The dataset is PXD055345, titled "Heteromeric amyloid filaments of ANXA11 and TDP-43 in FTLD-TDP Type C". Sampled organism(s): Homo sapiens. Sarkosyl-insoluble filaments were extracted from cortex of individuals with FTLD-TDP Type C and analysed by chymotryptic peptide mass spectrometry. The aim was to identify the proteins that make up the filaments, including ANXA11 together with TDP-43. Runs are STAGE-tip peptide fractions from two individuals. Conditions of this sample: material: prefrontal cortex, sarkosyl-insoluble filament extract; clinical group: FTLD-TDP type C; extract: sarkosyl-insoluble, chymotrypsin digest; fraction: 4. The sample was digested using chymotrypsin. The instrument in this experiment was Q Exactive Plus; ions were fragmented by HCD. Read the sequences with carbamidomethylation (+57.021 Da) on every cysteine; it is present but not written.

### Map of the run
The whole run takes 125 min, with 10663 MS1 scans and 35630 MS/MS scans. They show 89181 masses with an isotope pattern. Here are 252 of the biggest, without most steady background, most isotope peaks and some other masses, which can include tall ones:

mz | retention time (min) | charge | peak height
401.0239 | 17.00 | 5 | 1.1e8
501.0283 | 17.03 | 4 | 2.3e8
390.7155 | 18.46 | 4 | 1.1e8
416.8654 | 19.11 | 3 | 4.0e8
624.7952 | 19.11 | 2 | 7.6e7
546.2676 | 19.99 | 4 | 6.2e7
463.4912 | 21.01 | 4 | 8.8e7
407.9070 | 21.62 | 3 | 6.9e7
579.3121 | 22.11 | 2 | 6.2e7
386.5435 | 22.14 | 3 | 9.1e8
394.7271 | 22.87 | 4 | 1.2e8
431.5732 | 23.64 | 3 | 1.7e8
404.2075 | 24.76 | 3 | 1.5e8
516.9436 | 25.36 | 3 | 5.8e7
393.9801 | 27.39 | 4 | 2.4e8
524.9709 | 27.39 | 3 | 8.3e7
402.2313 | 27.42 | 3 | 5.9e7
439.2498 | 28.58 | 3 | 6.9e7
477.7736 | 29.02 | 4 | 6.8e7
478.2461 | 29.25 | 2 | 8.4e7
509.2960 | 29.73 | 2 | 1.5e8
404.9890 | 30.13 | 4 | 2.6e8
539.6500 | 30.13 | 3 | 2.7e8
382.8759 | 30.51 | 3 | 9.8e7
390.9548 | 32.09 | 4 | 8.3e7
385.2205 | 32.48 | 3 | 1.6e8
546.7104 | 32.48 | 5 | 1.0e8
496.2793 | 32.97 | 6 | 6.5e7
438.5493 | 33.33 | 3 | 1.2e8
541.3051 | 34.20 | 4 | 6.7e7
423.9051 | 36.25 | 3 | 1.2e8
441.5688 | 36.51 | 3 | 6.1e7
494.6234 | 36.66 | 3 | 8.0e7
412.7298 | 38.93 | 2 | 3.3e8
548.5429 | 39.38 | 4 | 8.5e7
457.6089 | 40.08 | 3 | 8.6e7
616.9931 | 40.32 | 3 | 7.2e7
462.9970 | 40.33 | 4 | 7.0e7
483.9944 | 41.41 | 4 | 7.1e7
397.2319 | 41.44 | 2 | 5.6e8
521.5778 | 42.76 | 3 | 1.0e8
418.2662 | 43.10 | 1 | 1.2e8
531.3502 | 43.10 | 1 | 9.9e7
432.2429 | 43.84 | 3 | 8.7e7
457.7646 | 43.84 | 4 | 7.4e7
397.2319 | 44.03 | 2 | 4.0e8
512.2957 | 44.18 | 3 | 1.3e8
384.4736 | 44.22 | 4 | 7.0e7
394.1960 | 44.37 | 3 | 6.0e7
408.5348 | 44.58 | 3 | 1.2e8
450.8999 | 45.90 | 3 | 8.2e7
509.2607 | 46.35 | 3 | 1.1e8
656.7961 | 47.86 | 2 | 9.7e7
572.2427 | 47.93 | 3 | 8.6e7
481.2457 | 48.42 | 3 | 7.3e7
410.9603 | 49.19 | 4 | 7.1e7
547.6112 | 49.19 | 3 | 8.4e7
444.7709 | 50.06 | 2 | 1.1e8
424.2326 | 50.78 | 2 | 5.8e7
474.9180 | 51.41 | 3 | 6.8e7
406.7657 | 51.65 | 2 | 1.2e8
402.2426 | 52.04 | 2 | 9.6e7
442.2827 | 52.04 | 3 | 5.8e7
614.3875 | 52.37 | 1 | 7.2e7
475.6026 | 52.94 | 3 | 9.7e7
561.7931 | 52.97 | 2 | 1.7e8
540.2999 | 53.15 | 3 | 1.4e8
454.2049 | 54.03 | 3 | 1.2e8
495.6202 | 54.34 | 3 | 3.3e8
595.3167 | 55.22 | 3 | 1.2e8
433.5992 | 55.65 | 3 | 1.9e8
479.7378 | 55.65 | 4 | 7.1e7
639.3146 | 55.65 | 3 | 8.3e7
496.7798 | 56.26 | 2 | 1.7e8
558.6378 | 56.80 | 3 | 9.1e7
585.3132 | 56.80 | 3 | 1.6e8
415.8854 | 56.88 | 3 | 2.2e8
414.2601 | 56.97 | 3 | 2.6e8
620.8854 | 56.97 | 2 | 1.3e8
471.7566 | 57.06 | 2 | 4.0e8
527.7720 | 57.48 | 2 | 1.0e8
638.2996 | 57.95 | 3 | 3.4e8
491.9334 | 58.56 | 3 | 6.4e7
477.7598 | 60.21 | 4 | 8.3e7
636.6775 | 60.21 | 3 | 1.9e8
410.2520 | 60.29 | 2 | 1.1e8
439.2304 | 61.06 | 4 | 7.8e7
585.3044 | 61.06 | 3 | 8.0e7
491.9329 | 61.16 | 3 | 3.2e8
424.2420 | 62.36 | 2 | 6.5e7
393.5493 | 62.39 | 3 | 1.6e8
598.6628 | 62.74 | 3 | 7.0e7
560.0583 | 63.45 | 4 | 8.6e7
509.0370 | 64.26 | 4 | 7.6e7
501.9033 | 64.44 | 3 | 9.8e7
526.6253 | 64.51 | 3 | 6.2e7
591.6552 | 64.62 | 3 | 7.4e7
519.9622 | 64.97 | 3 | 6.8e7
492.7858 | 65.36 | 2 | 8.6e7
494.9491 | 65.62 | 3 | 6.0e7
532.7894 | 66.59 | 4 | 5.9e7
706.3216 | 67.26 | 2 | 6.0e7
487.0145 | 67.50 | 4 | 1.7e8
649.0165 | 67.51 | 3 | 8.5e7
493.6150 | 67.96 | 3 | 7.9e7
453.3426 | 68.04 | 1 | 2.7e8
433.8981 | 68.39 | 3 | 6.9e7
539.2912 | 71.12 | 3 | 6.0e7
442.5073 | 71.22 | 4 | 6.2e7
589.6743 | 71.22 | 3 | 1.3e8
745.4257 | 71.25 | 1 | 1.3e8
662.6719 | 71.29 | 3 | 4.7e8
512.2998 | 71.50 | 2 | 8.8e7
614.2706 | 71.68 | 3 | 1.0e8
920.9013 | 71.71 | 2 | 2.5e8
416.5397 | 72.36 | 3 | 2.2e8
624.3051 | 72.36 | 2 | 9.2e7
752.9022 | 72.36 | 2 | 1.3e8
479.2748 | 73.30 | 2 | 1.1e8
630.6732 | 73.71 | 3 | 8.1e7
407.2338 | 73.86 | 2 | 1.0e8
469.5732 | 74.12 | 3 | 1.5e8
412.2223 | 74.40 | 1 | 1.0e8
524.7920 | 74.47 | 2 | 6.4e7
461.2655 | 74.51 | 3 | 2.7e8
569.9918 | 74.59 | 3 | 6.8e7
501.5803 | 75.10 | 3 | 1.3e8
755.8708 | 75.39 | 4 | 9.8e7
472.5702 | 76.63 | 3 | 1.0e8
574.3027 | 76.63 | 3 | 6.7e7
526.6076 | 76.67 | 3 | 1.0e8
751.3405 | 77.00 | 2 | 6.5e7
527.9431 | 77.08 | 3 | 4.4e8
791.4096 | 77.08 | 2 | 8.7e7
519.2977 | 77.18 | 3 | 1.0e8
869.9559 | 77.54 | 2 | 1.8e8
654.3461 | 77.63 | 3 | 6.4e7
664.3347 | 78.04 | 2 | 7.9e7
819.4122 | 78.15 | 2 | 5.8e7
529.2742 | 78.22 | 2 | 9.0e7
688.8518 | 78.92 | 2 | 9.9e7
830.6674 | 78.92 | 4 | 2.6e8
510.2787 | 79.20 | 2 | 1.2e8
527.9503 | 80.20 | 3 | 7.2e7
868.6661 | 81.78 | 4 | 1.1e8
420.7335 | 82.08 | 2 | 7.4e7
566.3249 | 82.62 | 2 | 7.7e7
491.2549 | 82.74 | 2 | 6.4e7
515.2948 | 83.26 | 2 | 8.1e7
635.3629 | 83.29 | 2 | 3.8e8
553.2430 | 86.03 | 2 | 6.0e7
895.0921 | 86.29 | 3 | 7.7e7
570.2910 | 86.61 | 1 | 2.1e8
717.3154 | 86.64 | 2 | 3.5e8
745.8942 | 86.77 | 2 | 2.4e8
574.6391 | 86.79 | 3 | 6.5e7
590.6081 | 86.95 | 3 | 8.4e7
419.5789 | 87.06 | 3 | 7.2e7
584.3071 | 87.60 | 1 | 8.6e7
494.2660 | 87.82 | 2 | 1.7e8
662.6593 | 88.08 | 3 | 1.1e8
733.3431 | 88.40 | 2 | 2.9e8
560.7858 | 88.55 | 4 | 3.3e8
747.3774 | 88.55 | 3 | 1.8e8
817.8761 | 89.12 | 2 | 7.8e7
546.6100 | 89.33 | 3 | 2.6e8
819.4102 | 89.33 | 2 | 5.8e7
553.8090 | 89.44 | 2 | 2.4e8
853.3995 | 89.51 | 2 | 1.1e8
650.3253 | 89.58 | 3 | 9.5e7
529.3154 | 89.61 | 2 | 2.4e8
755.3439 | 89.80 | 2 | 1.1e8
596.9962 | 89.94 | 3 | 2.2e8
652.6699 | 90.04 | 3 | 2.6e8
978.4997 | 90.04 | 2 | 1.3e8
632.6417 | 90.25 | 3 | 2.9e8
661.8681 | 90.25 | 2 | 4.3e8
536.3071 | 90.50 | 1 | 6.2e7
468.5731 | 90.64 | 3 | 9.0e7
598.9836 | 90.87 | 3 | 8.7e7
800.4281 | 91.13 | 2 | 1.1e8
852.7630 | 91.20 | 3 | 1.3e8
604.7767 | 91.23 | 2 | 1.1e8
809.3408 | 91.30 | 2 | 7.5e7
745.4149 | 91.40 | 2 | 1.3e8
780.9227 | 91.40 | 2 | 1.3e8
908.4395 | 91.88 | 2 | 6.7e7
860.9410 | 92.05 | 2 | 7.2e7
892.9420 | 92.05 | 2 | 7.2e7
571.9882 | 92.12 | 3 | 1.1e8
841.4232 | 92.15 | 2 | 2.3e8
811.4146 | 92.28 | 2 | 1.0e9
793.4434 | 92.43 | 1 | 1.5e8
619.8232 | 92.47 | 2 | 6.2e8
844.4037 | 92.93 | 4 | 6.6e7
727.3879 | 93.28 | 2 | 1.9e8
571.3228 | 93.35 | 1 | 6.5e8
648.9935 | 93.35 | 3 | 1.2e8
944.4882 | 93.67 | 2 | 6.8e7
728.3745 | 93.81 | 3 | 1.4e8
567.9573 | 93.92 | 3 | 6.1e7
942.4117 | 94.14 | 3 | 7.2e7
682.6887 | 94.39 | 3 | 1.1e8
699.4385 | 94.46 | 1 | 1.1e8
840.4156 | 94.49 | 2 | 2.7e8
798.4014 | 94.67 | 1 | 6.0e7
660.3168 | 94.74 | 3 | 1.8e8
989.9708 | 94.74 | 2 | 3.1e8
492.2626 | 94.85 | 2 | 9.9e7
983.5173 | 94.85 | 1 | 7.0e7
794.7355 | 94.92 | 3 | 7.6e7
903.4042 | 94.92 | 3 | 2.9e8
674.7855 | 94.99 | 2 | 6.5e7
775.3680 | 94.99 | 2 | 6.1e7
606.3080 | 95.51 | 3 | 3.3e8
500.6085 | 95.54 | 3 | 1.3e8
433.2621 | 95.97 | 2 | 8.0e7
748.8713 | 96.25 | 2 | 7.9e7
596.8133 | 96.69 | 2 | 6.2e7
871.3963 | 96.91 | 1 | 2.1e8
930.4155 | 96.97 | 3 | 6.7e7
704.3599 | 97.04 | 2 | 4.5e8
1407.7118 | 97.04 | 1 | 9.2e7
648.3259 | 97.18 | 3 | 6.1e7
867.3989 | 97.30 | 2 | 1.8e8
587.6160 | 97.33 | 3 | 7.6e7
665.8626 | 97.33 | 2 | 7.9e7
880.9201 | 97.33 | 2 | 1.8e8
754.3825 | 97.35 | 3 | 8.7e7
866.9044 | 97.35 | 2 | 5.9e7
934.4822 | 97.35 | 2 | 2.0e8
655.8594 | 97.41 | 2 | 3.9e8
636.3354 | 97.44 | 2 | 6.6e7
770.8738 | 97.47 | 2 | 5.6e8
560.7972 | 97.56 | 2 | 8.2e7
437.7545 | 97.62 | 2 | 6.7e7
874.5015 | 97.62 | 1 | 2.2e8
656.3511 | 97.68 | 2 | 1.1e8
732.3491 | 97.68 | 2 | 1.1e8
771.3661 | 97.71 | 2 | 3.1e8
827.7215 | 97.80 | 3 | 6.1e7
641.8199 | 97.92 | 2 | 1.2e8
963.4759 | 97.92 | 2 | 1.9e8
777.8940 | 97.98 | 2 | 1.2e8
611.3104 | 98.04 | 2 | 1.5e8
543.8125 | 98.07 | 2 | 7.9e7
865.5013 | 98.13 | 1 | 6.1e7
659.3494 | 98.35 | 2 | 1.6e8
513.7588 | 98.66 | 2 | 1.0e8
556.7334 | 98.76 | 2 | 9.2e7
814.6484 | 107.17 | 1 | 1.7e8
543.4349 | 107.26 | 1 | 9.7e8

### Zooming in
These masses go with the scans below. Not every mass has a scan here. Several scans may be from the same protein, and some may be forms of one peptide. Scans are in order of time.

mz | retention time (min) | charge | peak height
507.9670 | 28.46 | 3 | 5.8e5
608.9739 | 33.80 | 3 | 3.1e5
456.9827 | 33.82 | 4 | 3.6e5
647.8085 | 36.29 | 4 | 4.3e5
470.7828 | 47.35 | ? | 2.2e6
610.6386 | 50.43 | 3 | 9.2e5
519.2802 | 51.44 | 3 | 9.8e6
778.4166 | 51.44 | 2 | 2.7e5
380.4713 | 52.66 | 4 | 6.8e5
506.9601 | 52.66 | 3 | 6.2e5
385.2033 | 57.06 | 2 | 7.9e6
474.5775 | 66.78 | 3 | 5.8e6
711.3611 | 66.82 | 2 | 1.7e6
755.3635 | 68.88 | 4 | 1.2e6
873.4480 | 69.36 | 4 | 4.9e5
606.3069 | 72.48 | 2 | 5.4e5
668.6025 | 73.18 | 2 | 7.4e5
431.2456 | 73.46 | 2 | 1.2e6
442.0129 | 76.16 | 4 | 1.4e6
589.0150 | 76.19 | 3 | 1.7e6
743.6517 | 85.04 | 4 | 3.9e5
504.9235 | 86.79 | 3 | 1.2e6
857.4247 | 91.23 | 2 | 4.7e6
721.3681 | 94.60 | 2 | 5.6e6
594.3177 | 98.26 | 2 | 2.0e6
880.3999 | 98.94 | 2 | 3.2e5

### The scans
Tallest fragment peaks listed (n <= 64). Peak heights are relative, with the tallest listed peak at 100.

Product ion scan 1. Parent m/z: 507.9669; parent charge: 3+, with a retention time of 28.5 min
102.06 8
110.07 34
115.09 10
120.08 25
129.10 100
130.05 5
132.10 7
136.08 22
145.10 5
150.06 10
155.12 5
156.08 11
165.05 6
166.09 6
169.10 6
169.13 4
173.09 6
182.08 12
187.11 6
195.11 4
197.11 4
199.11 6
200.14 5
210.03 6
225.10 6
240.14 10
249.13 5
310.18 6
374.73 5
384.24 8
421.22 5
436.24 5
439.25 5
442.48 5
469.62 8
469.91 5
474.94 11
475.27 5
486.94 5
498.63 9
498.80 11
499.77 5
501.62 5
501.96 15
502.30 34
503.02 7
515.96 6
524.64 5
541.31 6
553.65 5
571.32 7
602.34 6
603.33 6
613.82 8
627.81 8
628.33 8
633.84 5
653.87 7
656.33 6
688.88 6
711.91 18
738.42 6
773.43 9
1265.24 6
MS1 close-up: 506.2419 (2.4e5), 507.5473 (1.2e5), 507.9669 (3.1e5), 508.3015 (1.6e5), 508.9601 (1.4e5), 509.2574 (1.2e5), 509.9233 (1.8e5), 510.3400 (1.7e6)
Assignments: no ion series assigned
Proposed peptide: no confident match

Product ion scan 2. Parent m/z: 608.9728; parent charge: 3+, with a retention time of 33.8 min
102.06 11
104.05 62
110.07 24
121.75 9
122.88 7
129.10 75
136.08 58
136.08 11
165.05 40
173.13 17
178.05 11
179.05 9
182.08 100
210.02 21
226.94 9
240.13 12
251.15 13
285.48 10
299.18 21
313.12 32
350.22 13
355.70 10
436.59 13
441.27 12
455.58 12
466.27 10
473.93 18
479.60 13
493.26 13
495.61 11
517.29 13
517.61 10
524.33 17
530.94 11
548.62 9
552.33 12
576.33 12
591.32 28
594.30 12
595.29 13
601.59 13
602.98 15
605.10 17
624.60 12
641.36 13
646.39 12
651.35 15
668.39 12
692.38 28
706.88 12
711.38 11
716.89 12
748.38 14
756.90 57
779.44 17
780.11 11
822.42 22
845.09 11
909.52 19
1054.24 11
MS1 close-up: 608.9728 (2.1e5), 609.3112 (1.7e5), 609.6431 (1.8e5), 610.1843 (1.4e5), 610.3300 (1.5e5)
Assignments: 182.08 y1 +Y, 313.12 y2 +M, 299.18 b3 +AAR, 524.33 b5 +PK, 909.52 b9, 576.33 b11²⁺ +KN, 692.38 b13²⁺ +TM, 756.90 b14²⁺ +E, 822.42 b15²⁺ +M, 748.38 b14-NH3²⁺, 102.06 immonium E, 104.05 immonium M, 136.08 immonium Y
Proposed peptide: AARPKSQAVKNTMEMY
Probability correct: 90%

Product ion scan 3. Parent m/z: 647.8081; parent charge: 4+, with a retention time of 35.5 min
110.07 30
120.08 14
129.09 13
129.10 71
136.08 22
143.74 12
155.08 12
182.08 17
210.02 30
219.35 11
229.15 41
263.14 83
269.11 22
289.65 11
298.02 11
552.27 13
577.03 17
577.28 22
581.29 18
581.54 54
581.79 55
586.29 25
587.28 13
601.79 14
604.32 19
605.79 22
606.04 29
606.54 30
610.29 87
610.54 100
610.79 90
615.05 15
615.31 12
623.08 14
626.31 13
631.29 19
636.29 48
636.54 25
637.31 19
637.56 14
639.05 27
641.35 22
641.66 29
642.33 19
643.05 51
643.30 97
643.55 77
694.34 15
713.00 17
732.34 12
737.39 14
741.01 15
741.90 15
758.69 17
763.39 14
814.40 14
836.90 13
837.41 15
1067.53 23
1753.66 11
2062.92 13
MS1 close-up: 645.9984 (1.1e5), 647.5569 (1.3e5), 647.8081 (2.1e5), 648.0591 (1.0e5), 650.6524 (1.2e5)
Assignments: no ion series assigned
Proposed peptide: no peptide assigned

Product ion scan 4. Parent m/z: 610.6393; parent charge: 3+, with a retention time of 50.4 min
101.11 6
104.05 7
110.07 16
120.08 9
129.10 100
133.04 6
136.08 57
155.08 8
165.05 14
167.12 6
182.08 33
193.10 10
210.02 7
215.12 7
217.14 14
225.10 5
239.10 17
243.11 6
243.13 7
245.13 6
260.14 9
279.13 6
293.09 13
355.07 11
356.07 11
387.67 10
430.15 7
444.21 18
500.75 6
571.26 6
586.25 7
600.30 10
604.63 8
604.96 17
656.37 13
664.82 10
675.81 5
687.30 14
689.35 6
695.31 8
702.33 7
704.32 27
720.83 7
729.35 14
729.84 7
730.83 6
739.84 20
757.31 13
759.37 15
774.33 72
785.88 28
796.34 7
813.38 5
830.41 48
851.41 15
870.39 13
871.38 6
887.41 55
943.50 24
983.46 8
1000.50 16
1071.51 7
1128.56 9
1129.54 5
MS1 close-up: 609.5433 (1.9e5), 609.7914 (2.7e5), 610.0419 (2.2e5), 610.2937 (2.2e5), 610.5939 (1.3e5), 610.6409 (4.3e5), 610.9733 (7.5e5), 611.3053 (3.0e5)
Assignments: 293.09 y2 +CN, 430.15 y3 +H, 586.25 y4 +R, 687.30 y5 +T, 774.33 y6 +S, 387.67 y6²⁺, 887.41 y7 +I, 444.21 y7²⁺, 1000.50 y8 +I, 500.75 y8²⁺, 1128.56 y10 +GA, 600.30 y11²⁺ +A, 664.82 y12²⁺ +E, 729.35 y13²⁺ +E, 785.88 y14²⁺ +I, 851.41 y15²⁺ +M, 260.14 b2 +KM, 759.37 b7, 830.41 b8 +A, 943.50 b9 +I, 757.31 y6-NH3, 870.39 y7-NH3, 983.46 y8-NH3, 720.83 y13-NH3²⁺, 243.11 b2-NH3, 813.38 b8-NH3, 101.11 a1, 604.63 precursor-H2O³⁺, 604.96 precursor-NH3³⁺, 217.14 internal-MI-CO, 243.13 internal-IE, 245.13 internal-MI, 104.05 immonium M, 110.07 immonium H, 133.04 immonium C(cam)
Proposed peptide: KMIEEAGAIISTRHCN
Probability correct: 99%

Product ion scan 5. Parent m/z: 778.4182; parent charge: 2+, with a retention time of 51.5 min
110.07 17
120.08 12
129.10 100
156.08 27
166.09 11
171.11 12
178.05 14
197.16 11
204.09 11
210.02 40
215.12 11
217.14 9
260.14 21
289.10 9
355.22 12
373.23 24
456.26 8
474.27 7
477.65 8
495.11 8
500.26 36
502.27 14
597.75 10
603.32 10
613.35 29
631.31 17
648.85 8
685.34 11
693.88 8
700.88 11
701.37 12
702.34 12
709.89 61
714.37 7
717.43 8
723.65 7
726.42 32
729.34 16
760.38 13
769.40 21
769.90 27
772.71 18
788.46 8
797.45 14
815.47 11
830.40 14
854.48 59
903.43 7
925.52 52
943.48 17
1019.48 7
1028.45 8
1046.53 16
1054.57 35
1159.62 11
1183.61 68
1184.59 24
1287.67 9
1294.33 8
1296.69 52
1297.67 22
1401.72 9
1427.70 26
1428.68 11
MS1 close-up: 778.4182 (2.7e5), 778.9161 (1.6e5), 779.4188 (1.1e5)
Relative to scan 4, this peptide measures about 274.07 Da lighter. The peaks in common include scan 4's b2, b8 and b9. Moved by the same mass: that scan's y3 to 156.08 (y1 here), y6 to 500.26 (y4 here), y7 to 613.35 (y5 here), y8 to 726.42 (y6 here), y10 to 854.48 (y8 here).
Assignments: 156.08 y1 +H, 500.26 y4 +STR, 613.35 y5 +I, 726.42 y6 +I, 797.45 y7 +A, 854.48 y8 +G, 925.52 y9 +A, 1054.57 y10 +E, 1183.61 y11 +E, 1296.69 y12 +I, 648.85 y12²⁺, 714.37 y13²⁺ +M, 260.14 b2 +KM, 373.23 b3 +I, 502.27 b4 +E, 631.31 b5 +E, 702.34 b6 +A, 830.40 b8 +GA, 943.48 b9 +I, 700.88 b13²⁺, 355.22 b3-H2O, 769.40 precursor-H2O²⁺, 769.90 precursor-NH3²⁺, 110.07 immonium H
Proposed peptide: KMIEEAGAIISTRH
Probability correct: 99%

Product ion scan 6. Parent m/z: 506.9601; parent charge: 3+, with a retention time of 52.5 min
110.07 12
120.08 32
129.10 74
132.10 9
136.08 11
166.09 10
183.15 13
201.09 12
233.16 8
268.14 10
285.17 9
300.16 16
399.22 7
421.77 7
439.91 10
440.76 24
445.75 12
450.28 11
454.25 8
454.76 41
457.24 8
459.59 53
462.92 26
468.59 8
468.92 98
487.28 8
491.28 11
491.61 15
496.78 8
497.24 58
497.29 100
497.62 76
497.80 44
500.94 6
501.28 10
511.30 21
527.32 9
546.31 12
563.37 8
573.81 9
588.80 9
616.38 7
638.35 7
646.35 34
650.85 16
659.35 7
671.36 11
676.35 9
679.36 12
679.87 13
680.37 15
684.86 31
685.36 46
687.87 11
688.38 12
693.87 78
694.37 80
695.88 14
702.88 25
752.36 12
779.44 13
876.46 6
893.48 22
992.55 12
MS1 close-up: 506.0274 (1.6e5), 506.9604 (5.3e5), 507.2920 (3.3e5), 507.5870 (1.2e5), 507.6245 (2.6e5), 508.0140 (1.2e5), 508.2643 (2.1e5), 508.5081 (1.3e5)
Assignments: 166.09 y1 +F, 563.37 y4 +KRL, 779.44 y6 +SE, 893.48 y7 +N, 992.55 y8 +V, 496.78 y8²⁺, 546.31 y9²⁺ +V, 646.35 y11²⁺ +AE, 695.88 y12²⁺ +V, 527.32 b5, 876.46 y7-NH3, 501.28 precursor-NH3³⁺, 120.08 immonium F
Proposed peptide: KVAEVVNSEKRLF
Probability correct: 90%

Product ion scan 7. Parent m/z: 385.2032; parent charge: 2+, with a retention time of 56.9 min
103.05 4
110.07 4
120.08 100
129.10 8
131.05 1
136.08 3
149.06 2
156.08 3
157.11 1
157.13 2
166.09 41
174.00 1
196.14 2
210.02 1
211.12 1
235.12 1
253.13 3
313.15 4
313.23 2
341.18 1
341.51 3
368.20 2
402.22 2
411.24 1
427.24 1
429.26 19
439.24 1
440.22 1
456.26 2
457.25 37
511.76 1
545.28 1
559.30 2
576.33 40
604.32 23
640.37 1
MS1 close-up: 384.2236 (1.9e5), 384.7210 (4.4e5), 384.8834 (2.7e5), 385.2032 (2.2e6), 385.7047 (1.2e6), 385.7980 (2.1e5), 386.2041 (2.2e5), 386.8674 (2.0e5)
Assignments: 166.09 y1 +F, 313.15 y2 +F, 457.25 b5, 604.32 b6 +F, 211.12 b2-NH3, 368.20 b4-H2O, 439.24 b5-H2O, 440.22 b5-NH3, 429.26 a5, 576.33 a6, 120.08 immonium F
Proposed peptide: RAASAFF
Probability correct: 50%

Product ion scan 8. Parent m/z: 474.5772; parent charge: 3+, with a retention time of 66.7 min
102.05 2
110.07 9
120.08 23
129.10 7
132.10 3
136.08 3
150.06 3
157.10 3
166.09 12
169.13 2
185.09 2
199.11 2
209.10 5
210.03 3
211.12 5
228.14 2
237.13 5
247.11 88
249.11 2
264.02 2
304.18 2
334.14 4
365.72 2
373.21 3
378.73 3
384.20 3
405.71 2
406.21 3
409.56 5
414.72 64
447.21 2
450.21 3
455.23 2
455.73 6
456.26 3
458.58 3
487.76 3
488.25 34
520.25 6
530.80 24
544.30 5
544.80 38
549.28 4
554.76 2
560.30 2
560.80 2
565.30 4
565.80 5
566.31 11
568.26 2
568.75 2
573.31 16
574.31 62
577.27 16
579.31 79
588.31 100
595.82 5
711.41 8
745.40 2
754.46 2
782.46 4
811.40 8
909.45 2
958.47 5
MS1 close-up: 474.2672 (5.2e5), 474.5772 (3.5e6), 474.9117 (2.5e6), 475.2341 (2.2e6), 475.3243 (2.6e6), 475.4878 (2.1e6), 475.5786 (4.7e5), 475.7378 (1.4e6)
Assignments: 150.06 y1 +M, 247.11 y2 +P, 334.14 y3 +S, 228.14 b2 +AR, 456.26 b4 +VE, 414.72 b7²⁺ +RTD, 488.25 b8²⁺ +F, 544.80 b9²⁺ +L, 588.31 b10²⁺ +S, 211.12 b2-NH3, 811.40 b7-NH3, 405.71 b7-H2O²⁺, 406.21 b7-NH3²⁺, 958.47 b8-NH3, 579.31 b10-H2O²⁺, 157.10 internal-SP-CO, 185.09 internal-SP, 520.25 internal-RTDF, 102.05 immonium E, 120.08 immonium F
Proposed peptide: ARVERTDFLSPM
Probability correct: 99%

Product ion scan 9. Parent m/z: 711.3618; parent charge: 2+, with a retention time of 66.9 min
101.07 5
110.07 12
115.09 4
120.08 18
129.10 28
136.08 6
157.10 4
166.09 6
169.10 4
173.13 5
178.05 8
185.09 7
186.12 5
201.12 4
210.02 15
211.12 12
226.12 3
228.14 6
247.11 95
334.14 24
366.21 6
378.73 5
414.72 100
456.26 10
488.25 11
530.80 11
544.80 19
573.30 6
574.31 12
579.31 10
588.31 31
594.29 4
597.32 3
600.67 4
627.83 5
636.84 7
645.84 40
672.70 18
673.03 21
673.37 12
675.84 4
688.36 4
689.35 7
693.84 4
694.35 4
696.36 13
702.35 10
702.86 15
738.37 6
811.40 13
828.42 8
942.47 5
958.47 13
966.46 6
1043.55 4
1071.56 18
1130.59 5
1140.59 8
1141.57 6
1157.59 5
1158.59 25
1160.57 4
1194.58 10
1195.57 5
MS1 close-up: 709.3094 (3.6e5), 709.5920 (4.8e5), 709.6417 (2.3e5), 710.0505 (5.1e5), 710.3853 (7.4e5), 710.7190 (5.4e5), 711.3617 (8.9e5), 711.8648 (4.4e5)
Same neutral mass as scan 8, at another charge and at about the same time. Recurring here: that scan's b2, b4, b7²⁺, b8²⁺, b9²⁺, b10²⁺, y2 and y3.
Assignments: 247.11 y2 +PM, 334.14 y3 +S, 594.29 y5 +FL, 966.46 y8 +RTD, 1194.58 y10 +VE, 675.84 y11²⁺ +R, 228.14 b2 +AR, 456.26 b4 +VE, 828.42 b7 +RTD, 414.72 b7²⁺, 488.25 b8²⁺ +F, 544.80 b9²⁺ +L, 588.31 b10²⁺ +S, 636.84 b11²⁺ +P, 211.12 b2-NH3, 811.40 b7-NH3, 958.47 b8-NH3, 1071.56 b9-NH3, 1157.59 b10-H2O, 1158.59 b10-NH3, 579.31 b10-H2O²⁺, 627.83 b11-H2O²⁺, 702.35 precursor-H2O²⁺, 157.10 internal-SP-CO, 173.13 internal-LS-CO, 185.09 internal-SP, 201.12 internal-LS, 120.08 immonium F, 702.86 precursor-H2O²⁺ M+1
Proposed peptide: ARVERTDFLSPM
Probability correct: 99%

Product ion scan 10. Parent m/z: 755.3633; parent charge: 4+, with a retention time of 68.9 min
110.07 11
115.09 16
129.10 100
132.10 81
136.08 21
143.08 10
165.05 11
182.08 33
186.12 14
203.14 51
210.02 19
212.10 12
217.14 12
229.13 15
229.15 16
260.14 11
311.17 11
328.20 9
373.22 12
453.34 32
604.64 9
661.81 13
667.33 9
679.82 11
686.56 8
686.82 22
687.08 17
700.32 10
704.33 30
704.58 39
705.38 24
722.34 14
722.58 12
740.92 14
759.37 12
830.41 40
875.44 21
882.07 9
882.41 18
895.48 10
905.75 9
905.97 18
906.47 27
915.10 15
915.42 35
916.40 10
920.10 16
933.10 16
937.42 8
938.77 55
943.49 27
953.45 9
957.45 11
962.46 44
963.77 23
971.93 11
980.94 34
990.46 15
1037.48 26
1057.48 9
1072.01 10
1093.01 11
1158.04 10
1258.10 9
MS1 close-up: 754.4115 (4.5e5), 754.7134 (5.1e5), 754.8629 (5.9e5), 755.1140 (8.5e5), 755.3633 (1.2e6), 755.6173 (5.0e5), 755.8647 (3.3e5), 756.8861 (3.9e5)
Assignments: 132.10 y1 +L, 203.14 y2 +A, 875.44 y8, 990.46 y9 +N[Deamidated], 937.42 y16²⁺, 980.94 y17²⁺ +S, 1037.48 y18²⁺ +I, 1158.04 y21²⁺ +GAI, 1258.10 y23²⁺ +EA, 661.81 y24⁴⁺ +E, 260.14 b2 +KM, 373.22 b3 +I, 759.37 b7, 830.41 b8 +A, 943.49 b9 +I, 906.47 b16²⁺, 604.64 b16³⁺, 882.07 b23³⁺, 915.10 b24³⁺ +V, 938.77 b25³⁺ +A, 962.46 b26³⁺ +A, 971.93 y17-H2O²⁺, 115.09 internal-AA-CO, 143.08 internal-AA, 110.07 immonium H, 882.41 b23³⁺ M+1
Proposed peptide: KMIEEAGAIISTRHCNSQN[Deamidated]GERCVAAL via the M+2 peak
Probability correct: 90%

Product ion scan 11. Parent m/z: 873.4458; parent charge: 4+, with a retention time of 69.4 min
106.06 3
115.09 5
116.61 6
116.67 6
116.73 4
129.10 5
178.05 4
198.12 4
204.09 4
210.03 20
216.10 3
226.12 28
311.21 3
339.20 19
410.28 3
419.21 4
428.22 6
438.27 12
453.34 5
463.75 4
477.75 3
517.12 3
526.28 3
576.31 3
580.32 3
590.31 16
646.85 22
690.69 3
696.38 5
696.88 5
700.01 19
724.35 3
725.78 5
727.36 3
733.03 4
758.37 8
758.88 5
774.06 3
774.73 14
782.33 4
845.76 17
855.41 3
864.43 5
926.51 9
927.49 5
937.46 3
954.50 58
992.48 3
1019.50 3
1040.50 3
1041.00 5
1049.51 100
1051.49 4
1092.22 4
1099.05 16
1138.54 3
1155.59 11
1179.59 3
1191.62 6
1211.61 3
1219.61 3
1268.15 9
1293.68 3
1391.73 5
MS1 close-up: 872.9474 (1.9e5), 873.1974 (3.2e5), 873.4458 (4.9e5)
Assignments: 580.32 y5, 1049.51 y17²⁺, 700.01 y17³⁺, 1099.05 y18²⁺ +V, 733.03 y18³⁺, 1155.59 y19²⁺ +L, 1219.61 y20²⁺ +Q, 1268.15 y21²⁺ +P, 845.76 y21³⁺, 216.10 b2 +SQ, 758.37 b7, 428.22 b8²⁺ +P, 954.50 b9 +V, 477.75 b9²⁺, 526.28 b10²⁺ +P, 1179.59 b11 +Q, 590.31 b11²⁺, 646.85 b12²⁺ +L, 696.38 b13²⁺ +V, 927.49 b24³⁺, 992.48 y16-NH3²⁺, 1040.50 y17-H2O²⁺, 1041.00 y17-NH3²⁺, 419.21 b8-H2O²⁺, 937.46 b9-NH3, 926.51 a9, 198.12 internal-PQ-CO, 226.12 internal-PQ, 339.20 internal-PQL, 438.27 internal-VPQL, 696.88 b13²⁺ M+1
Proposed peptide: SQEGRSLPVPQLVPETEDEKKRFEEGKGRY via the M+2 peak
Probability correct: 90%

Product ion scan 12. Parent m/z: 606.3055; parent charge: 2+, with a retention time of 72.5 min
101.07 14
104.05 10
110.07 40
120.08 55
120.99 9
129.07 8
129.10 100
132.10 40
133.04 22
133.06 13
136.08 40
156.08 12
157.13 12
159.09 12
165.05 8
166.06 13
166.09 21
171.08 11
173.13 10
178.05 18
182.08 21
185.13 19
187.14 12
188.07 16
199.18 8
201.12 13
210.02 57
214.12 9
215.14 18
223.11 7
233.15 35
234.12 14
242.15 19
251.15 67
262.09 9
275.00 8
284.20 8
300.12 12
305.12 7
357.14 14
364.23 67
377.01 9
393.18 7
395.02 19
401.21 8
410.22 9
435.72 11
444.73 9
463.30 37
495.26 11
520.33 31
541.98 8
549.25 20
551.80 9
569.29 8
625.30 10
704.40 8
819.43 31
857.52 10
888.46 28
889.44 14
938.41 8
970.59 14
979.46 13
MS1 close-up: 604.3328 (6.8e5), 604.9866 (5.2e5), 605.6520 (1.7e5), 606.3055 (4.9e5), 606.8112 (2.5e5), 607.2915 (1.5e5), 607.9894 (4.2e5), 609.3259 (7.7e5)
Assignments: 132.10 y1 +L, 233.15 y2 +T, 393.18 y3 +C, 251.15 b2 +IH, 364.23 b3 +L, 463.30 b4 +V, 520.33 b5 +G, 704.40 b7 +PS, 819.43 b8 +D, 410.22 b8²⁺, 979.46 b9 +C, 215.14 y2-H2O, 401.21 b8-H2O²⁺, 300.12 internal-PSD, 357.14 internal-GPSD, 110.07 immonium H, 133.04 immonium C(cam)
Proposed peptide: IHLVGPSDCTL
Probability correct: 99%

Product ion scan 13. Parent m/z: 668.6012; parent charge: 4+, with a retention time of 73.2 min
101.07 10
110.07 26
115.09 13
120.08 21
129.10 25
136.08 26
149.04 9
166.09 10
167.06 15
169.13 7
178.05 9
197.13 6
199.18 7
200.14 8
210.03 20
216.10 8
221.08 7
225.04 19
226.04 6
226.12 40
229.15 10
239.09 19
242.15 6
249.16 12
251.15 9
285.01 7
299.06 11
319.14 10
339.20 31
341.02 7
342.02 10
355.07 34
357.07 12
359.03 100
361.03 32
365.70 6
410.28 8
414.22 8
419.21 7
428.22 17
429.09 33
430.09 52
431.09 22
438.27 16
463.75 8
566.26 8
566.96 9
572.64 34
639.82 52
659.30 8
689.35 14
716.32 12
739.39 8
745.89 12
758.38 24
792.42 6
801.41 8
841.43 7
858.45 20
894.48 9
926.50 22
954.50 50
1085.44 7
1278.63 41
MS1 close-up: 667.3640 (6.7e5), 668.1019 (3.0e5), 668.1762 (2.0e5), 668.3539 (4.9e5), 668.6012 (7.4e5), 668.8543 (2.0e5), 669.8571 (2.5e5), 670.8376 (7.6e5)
Assignments: 166.09 y1 +F, 1278.63 y10, 639.82 y10²⁺, 689.35 y11²⁺ +V, 745.89 y12²⁺ +L, 858.45 y14²⁺ +PQ, 572.64 y14³⁺, 216.10 b2 +SQ, 758.38 b7, 428.22 b8²⁺ +P, 954.50 b9 +V, 801.41 y13-NH3²⁺, 419.21 b8-H2O²⁺, 926.50 a9, 339.20 internal-PQL, 438.27 internal-VPQL, 101.07 immonium Q, 120.08 immonium F
Proposed peptide: SQEGRSLPVPQLVPETEDEKKRF via the M+2 peak
Probability correct: 90%

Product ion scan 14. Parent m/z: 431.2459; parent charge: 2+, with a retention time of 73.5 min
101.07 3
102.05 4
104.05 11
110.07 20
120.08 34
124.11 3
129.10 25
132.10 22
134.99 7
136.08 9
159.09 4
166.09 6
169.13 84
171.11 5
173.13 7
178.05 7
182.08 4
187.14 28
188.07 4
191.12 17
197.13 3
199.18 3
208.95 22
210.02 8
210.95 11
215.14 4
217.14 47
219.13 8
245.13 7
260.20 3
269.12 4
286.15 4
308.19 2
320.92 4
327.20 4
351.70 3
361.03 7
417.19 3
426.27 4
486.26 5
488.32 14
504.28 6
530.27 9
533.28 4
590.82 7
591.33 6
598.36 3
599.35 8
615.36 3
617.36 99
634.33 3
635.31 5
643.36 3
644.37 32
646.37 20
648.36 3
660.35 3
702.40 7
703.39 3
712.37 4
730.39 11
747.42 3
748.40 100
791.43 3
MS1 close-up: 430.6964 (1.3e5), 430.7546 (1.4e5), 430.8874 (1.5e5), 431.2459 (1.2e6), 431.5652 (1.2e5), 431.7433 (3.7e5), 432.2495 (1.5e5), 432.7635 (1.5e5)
Assignments: 132.10 y1 +L, 219.13 y2 +S, 488.32 y4 +RL, 617.36 y5 +E, 748.40 y6 +M, 245.13 b2 +LM, 530.27 b4 +ER, 643.36 b5 +L, 730.39 b6 +S, 599.35 y5-H2O, 712.37 b6-H2O, 217.14 a2, 286.15 internal-ER, 417.19 internal-MER, 486.26 internal-ERLS, 102.05 immonium E, 104.05 immonium M
Proposed peptide: LMERLSL
Probability correct: 99%

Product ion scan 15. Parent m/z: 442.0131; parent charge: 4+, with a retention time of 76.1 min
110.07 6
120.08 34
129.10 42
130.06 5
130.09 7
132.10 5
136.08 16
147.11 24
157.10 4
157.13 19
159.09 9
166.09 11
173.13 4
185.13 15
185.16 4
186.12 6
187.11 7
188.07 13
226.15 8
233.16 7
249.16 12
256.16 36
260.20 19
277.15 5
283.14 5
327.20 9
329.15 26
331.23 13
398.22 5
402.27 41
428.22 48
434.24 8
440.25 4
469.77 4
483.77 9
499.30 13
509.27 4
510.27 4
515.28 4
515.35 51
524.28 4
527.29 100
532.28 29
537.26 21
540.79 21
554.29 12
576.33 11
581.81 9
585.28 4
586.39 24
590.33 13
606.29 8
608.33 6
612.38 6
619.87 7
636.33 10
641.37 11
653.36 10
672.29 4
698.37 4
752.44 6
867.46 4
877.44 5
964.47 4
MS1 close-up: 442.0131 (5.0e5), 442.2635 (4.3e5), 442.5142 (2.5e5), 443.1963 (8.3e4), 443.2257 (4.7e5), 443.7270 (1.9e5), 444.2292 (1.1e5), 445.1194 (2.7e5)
Assignments: 147.11 y1 +K, 260.20 y2 +I, 331.23 y3 +A, 402.27 y4 +A, 515.35 y5 +I, 586.39 y6 +A, 619.87 y12²⁺, 329.15 b3 +RGD, 428.22 b4 +V, 527.29 b5 +V, 752.44 b7 +PK, 867.46 b8 +D, 434.24 b8²⁺, 483.77 b9²⁺ +V, 540.79 b10²⁺ +N, 590.33 b11²⁺ +V, 129.10 y1-H2O, 130.09 y1-NH3, 532.28 b10-NH3²⁺, 581.81 b11-NH3²⁺, 499.30 a5, 157.13 internal-AI-CO, 185.13 internal-AI, 226.15 internal-PK, 256.16 internal-AIA, 327.20 internal-AIAA, 440.25 internal-VPKD, 554.29 internal-PKDVN, 653.36 internal-PKDVNV
Proposed peptide: RGDVVPKDVNVAIAAIK
Probability correct: 99%

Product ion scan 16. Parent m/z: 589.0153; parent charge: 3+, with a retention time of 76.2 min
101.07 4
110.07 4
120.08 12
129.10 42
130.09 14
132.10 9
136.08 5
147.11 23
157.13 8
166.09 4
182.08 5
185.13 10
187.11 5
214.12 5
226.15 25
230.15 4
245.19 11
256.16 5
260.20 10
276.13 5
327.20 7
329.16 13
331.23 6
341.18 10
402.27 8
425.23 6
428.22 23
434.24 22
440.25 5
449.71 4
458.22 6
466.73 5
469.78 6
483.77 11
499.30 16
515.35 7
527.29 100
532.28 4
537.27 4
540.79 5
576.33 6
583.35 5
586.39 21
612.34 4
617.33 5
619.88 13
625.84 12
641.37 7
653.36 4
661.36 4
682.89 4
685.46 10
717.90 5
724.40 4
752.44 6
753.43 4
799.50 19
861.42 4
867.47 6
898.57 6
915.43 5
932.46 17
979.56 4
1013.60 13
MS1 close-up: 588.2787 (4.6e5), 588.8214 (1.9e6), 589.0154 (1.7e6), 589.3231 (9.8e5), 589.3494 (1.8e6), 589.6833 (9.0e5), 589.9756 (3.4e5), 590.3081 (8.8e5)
The same neutral mass as scan 15, at another charge and at about the same time. Shared peaks include scan 15's b10²⁺, y1, y2, y3, y4, y5, y6 and y12²⁺.
Assignments: 147.11 y1 +K, 260.20 y2 +I, 331.23 y3 +A, 402.27 y4 +A, 515.35 y5 +I, 586.39 y6 +A, 685.46 y7 +V, 799.50 y8 +N, 898.57 y9 +V, 1013.60 y10 +D, 619.88 y12²⁺ +PK, 329.16 b3 +RGD, 428.22 b4 +V, 527.29 b5 +V, 752.44 b7 +PK, 867.47 b8 +D, 434.24 b8²⁺, 483.77 b9²⁺ +V, 540.79 b10²⁺ +N, 625.84 b12²⁺ +VA, 717.90 b14²⁺ +IA, 129.10 y1-H2O, 130.09 y1-NH3, 425.23 b8-H2O²⁺, 532.28 b10-NH3²⁺, 617.33 b12-NH3²⁺, 499.30 a5, 157.13 internal-AI-CO, 185.13 internal-AI, 214.12 internal-VN, 226.15 internal-PK, 256.16 internal-AIA, 327.20 internal-AIAA, 341.18 internal-PKD, 440.25 internal-VPKD, 653.36 internal-PKDVNV
Proposed peptide: RGDVVPKDVNVAIAAIK
Probability correct: 99%

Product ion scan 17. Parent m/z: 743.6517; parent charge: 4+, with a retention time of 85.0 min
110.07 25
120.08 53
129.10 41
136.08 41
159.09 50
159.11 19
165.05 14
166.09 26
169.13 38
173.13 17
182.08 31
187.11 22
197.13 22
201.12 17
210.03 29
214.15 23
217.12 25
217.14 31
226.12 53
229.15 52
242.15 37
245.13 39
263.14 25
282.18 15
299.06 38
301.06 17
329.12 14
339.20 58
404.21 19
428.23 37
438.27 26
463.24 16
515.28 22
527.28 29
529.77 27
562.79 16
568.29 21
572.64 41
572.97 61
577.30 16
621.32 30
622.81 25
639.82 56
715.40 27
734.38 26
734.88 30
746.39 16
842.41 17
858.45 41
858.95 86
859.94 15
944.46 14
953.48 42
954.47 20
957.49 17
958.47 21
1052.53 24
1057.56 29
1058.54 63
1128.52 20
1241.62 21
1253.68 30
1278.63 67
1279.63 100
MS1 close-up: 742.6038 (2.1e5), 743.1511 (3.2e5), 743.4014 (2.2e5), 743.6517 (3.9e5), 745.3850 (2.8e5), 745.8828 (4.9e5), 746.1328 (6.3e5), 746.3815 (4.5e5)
Assignments: 166.09 y1 +F, 1052.53 y8, 1278.63 y10 +PE, 639.82 y10²⁺, 858.45 y14²⁺, 572.64 y14³⁺, 187.11 b2 +VS, 515.28 b5 +LSQ, 1057.56 b10, 1253.68 b12 +PV, 282.18 b3-H2O, 159.11 a2, 339.20 internal-PQL, 438.27 internal-VPQL, 120.08 immonium F, 572.97 y14³⁺ M+1, 858.95 y14²⁺ M+1, 1279.63 y10 M+1
Proposed peptide: VSLSQEGRSLPVPQLVPETEDEKKRF via the M+3 peak
Probability correct: 90%

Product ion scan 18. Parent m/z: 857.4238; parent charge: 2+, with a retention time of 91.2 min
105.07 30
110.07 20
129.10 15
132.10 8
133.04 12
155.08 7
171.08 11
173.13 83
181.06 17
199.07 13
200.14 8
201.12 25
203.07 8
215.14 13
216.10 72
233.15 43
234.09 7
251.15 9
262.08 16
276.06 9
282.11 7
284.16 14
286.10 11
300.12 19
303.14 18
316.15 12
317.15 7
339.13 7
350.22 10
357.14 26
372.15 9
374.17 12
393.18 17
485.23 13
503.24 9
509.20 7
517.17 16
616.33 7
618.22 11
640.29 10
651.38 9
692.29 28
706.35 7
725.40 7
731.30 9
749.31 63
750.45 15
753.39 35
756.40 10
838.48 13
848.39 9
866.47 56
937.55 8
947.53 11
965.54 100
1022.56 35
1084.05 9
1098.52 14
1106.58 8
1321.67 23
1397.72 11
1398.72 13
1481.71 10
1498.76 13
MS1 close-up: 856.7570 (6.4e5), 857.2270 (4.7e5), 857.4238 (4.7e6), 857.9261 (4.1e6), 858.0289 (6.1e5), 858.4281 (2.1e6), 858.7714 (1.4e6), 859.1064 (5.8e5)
Compared with scan 12, this peptide measures about 502.24 Da heavier. The peaks in common include scan 12's y1, y2 and y3. Shifted by that mass: that scan's b2 to 753.39 (b7 here), b3 to 866.47 (b8 here), b4 to 965.54 (b9 here), b5 to 1022.56 (b10 here), b8 to 1321.67 (b13 here).
Assignments: 132.10 y1 +L, 233.15 y2 +T, 393.18 y3 +C, 692.29 y6 +PSD, 749.31 y7 +G, 848.39 y8 +V, 1098.52 y10 +HL, 1498.76 y14, 216.10 b2 +SQ, 503.24 b5 +SSL, 616.33 b6 +I, 753.39 b7 +H, 866.47 b8 +L, 965.54 b9 +V, 1022.56 b10 +G, 1321.67 b13 +PSD, 1481.71 b14 +C, 215.14 y2-H2O, 731.30 y7-H2O, 199.07 b2-NH3, 286.10 b3-NH3, 372.15 b4-H2O, 485.23 b5-H2O, 947.53 b9-H2O, 725.40 a7, 937.55 a9, 155.08 internal-GP, 173.13 internal-SL-CO, 201.12 internal-SL, 203.07 internal-SD, 234.09 internal-CT-CO, 251.15 internal-IH, 262.08 internal-CT, 276.06 internal-DC, 282.11 internal-PSD-H2O, 300.12 internal-PSD, 350.22 internal-HLV, 357.14 internal-GPSD, 110.07 immonium H, 133.04 immonium C(cam)
Proposed peptide: SQSSLIHLVGPSDCTL
Probability correct: 99%

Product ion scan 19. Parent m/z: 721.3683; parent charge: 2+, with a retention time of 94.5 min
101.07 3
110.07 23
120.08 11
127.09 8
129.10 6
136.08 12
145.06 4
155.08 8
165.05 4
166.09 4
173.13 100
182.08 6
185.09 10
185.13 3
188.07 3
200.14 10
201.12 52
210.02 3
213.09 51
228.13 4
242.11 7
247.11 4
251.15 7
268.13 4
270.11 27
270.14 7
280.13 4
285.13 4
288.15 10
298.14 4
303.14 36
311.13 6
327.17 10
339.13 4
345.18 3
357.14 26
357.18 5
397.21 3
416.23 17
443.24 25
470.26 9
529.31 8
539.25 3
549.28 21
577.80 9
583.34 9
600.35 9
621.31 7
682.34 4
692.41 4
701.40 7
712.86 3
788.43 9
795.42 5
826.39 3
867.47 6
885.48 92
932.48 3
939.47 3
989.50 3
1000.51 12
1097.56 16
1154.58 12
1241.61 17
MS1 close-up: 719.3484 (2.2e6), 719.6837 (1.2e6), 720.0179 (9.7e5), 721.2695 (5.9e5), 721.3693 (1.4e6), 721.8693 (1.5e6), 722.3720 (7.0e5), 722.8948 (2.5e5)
Assignments: 166.09 y1 +F, 303.14 y2 +H, 416.23 y3 +L, 529.31 y4 +I, 600.35 y5 +A, 701.40 y6 +T, 788.43 y7 +S, 885.48 y8 +P, 443.24 y8²⁺, 1000.51 y9 +D, 1097.56 y10 +P, 549.28 y10²⁺, 1154.58 y11 +G, 577.80 y11²⁺, 1241.61 y12 +S, 621.31 y12²⁺, 201.12 b2 +SL, 288.15 b3 +S, 345.18 b4 +G, 285.13 y2-H2O, 867.47 y8-H2O, 270.14 b3-H2O, 327.17 b4-H2O, 539.25 b6-H2O, 173.13 a2, 127.09 internal-GP-CO, 145.06 internal-SG, 155.08 internal-GP, 185.09 internal-PS, 185.13 internal-AI, 213.09 internal-PD, 242.11 internal-SGP, 251.15 internal-LH, 270.11 internal-GPD, 357.14 internal-SGPD, 357.18 internal-PSTA, 470.26 internal-PSTAI, 583.34 internal-PSTAIL, 110.07 immonium H, 120.08 immonium F
Proposed peptide: SLSGPDPSTAILHF
Probability correct: 99%

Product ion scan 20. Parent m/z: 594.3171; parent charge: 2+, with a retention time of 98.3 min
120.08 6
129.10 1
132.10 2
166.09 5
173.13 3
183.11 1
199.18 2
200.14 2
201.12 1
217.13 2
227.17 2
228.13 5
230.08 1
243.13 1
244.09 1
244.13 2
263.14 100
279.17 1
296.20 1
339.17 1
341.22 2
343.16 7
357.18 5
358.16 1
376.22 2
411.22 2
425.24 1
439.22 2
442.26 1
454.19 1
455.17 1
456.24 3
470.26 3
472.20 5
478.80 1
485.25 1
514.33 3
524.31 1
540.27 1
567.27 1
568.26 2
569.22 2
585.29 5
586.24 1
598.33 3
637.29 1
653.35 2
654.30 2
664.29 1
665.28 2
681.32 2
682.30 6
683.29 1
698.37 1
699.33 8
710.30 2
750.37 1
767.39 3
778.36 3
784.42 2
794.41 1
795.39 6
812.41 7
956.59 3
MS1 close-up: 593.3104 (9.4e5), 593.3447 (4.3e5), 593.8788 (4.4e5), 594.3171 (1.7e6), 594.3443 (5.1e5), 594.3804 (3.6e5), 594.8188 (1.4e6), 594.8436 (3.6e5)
Assignments: 132.10 y1 +L, 279.17 y2 +F, 376.22 y3 +P, 230.08 b2 +ND, 343.16 b3 +L, 472.20 b4 +E, 699.33 b6 +NI, 812.41 b7 +I, 454.19 b4-H2O, 455.17 b4-NH3, 569.22 b5-NH3, 681.32 b6-H2O, 682.30 b6-NH3, 794.41 b7-H2O, 795.39 b7-NH3, 784.42 a7, 339.17 internal-LEN-H2O, 341.22 internal-NII, 357.18 internal-LEN, 358.16 internal-DLE, 470.26 internal-LENI, 120.08 immonium F
Proposed peptide: NDLENIIPFL
Probability correct: 90%

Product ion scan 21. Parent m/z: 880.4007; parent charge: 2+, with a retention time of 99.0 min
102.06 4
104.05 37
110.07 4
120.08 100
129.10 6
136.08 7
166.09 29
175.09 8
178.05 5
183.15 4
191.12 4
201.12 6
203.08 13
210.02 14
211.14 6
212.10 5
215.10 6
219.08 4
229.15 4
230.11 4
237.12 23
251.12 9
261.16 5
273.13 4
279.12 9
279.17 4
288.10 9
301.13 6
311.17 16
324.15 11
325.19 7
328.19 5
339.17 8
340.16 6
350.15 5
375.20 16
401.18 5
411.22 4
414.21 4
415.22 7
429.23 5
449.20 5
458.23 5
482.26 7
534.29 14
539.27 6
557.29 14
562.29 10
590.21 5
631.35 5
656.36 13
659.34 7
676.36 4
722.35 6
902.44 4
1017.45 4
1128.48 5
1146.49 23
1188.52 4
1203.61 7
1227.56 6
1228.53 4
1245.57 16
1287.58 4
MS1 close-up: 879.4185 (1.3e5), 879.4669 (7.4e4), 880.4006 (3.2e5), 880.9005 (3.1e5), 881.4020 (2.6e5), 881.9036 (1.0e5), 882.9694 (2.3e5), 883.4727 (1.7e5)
Assignments: 166.09 y1 +F, 237.12 y2 +A, 215.10 b2 +VD, 328.19 b3 +L, 429.23 b4 +T, 557.29 b5 +Q, 656.36 b6 +V, 902.44 b8 +MD, 1017.45 b9 +D, 1146.49 b10 +E, 1245.57 b11 +V, 350.15 y3-H2O, 411.22 b4-H2O, 539.27 b5-H2O, 1128.48 b10-H2O, 1227.56 b11-H2O, 1228.53 b11-NH3, 175.09 internal-MA-CO, 203.08 internal-MA, 212.10 internal-TQ-H2O, 230.11 internal-TQ, 251.12 internal-FM-CO, 279.12 internal-FM, 102.06 immonium E, 104.05 immonium M, 120.08 immonium F
Proposed peptide: VDLTQVMDDEVFMAF
Probability correct: 99%

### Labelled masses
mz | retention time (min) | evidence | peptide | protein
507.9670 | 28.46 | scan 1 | unknown | -
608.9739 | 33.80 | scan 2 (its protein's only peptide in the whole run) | AARPKSQAVKNTMEMY | CTNNA3 (rests on one peptide)
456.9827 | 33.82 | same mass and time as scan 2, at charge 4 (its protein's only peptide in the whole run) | AARPKSQAVKNTMEMY | CTNNA3 (rests on one peptide)
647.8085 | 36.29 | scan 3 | unknown | -
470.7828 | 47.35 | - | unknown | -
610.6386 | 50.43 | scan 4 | KMIEEAGAIISTRHCN | ACOT7
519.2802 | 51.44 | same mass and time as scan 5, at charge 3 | KMIEEAGAIISTRH | ACOT7
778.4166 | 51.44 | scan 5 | KMIEEAGAIISTRH | ACOT7
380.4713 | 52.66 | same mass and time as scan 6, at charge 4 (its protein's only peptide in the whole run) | KVAEVVNSEKRLF | DOCK10 (rests on one peptide)
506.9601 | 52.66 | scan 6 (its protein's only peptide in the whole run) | KVAEVVNSEKRLF | DOCK10 (rests on one peptide)
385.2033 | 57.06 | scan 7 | RAASAFF (uncertain) | ACOT7, if the peptide is right
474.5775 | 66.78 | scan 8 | ARVERTDFLSPM | ACOT7
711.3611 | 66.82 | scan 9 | ARVERTDFLSPM | ACOT7
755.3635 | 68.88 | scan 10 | KMIEEAGAIISTRHCNSQN[Deamidated]GERCVAAL via the M+2 peak | ACOT7
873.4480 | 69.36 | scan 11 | SQEGRSLPVPQLVPETEDEKKRFEEGKGRY via the M+2 peak | ACOT7
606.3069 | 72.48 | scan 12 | IHLVGPSDCTL | ACOT7 (or a close relative)
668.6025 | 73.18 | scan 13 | SQEGRSLPVPQLVPETEDEKKRF via the M+2 peak | ACOT7
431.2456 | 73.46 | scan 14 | LMERLSL | TUBA8
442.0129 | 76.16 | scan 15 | RGDVVPKDVNVAIAAIK | TUBA8
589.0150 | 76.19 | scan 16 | RGDVVPKDVNVAIAAIK | TUBA8
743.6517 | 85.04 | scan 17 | VSLSQEGRSLPVPQLVPETEDEKKRF via the M+3 peak | ACOT7
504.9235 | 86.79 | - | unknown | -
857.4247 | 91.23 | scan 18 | SQSSLIHLVGPSDCTL | ACOT7 (or a close relative)
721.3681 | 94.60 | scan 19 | SLSGPDPSTAILHF | MGST1
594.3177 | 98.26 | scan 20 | NDLENIIPFL | -
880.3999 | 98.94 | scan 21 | VDLTQVMDDEVFMAF | MGST1

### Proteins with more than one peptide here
- Scans 4, 5, 8, 9, 10, 11, 12, 13, 17 and 18: 9 peptides of Cytosolic acyl coenzyme A thioester hydrolase (ACOT7, O00154). These scans cover residues 78-116, 226-241 and 333-365 of its 380 residues. 2 of the peptides could also come from a close relative. Scan 7 may belong here too.
- Scans 14, 15 and 16: 2 peptides of Tubulin alpha-8 chain (TUBA8, Q9NY65). These scans cover residues 153-159 and 320-336 of its 449 residues.
- Scans 19 and 21: 2 peptides of Microsomal glutathione S-transferase 1 (MGST1, P10620). These scans cover residues 2-16 and 94-107 of its 155 residues.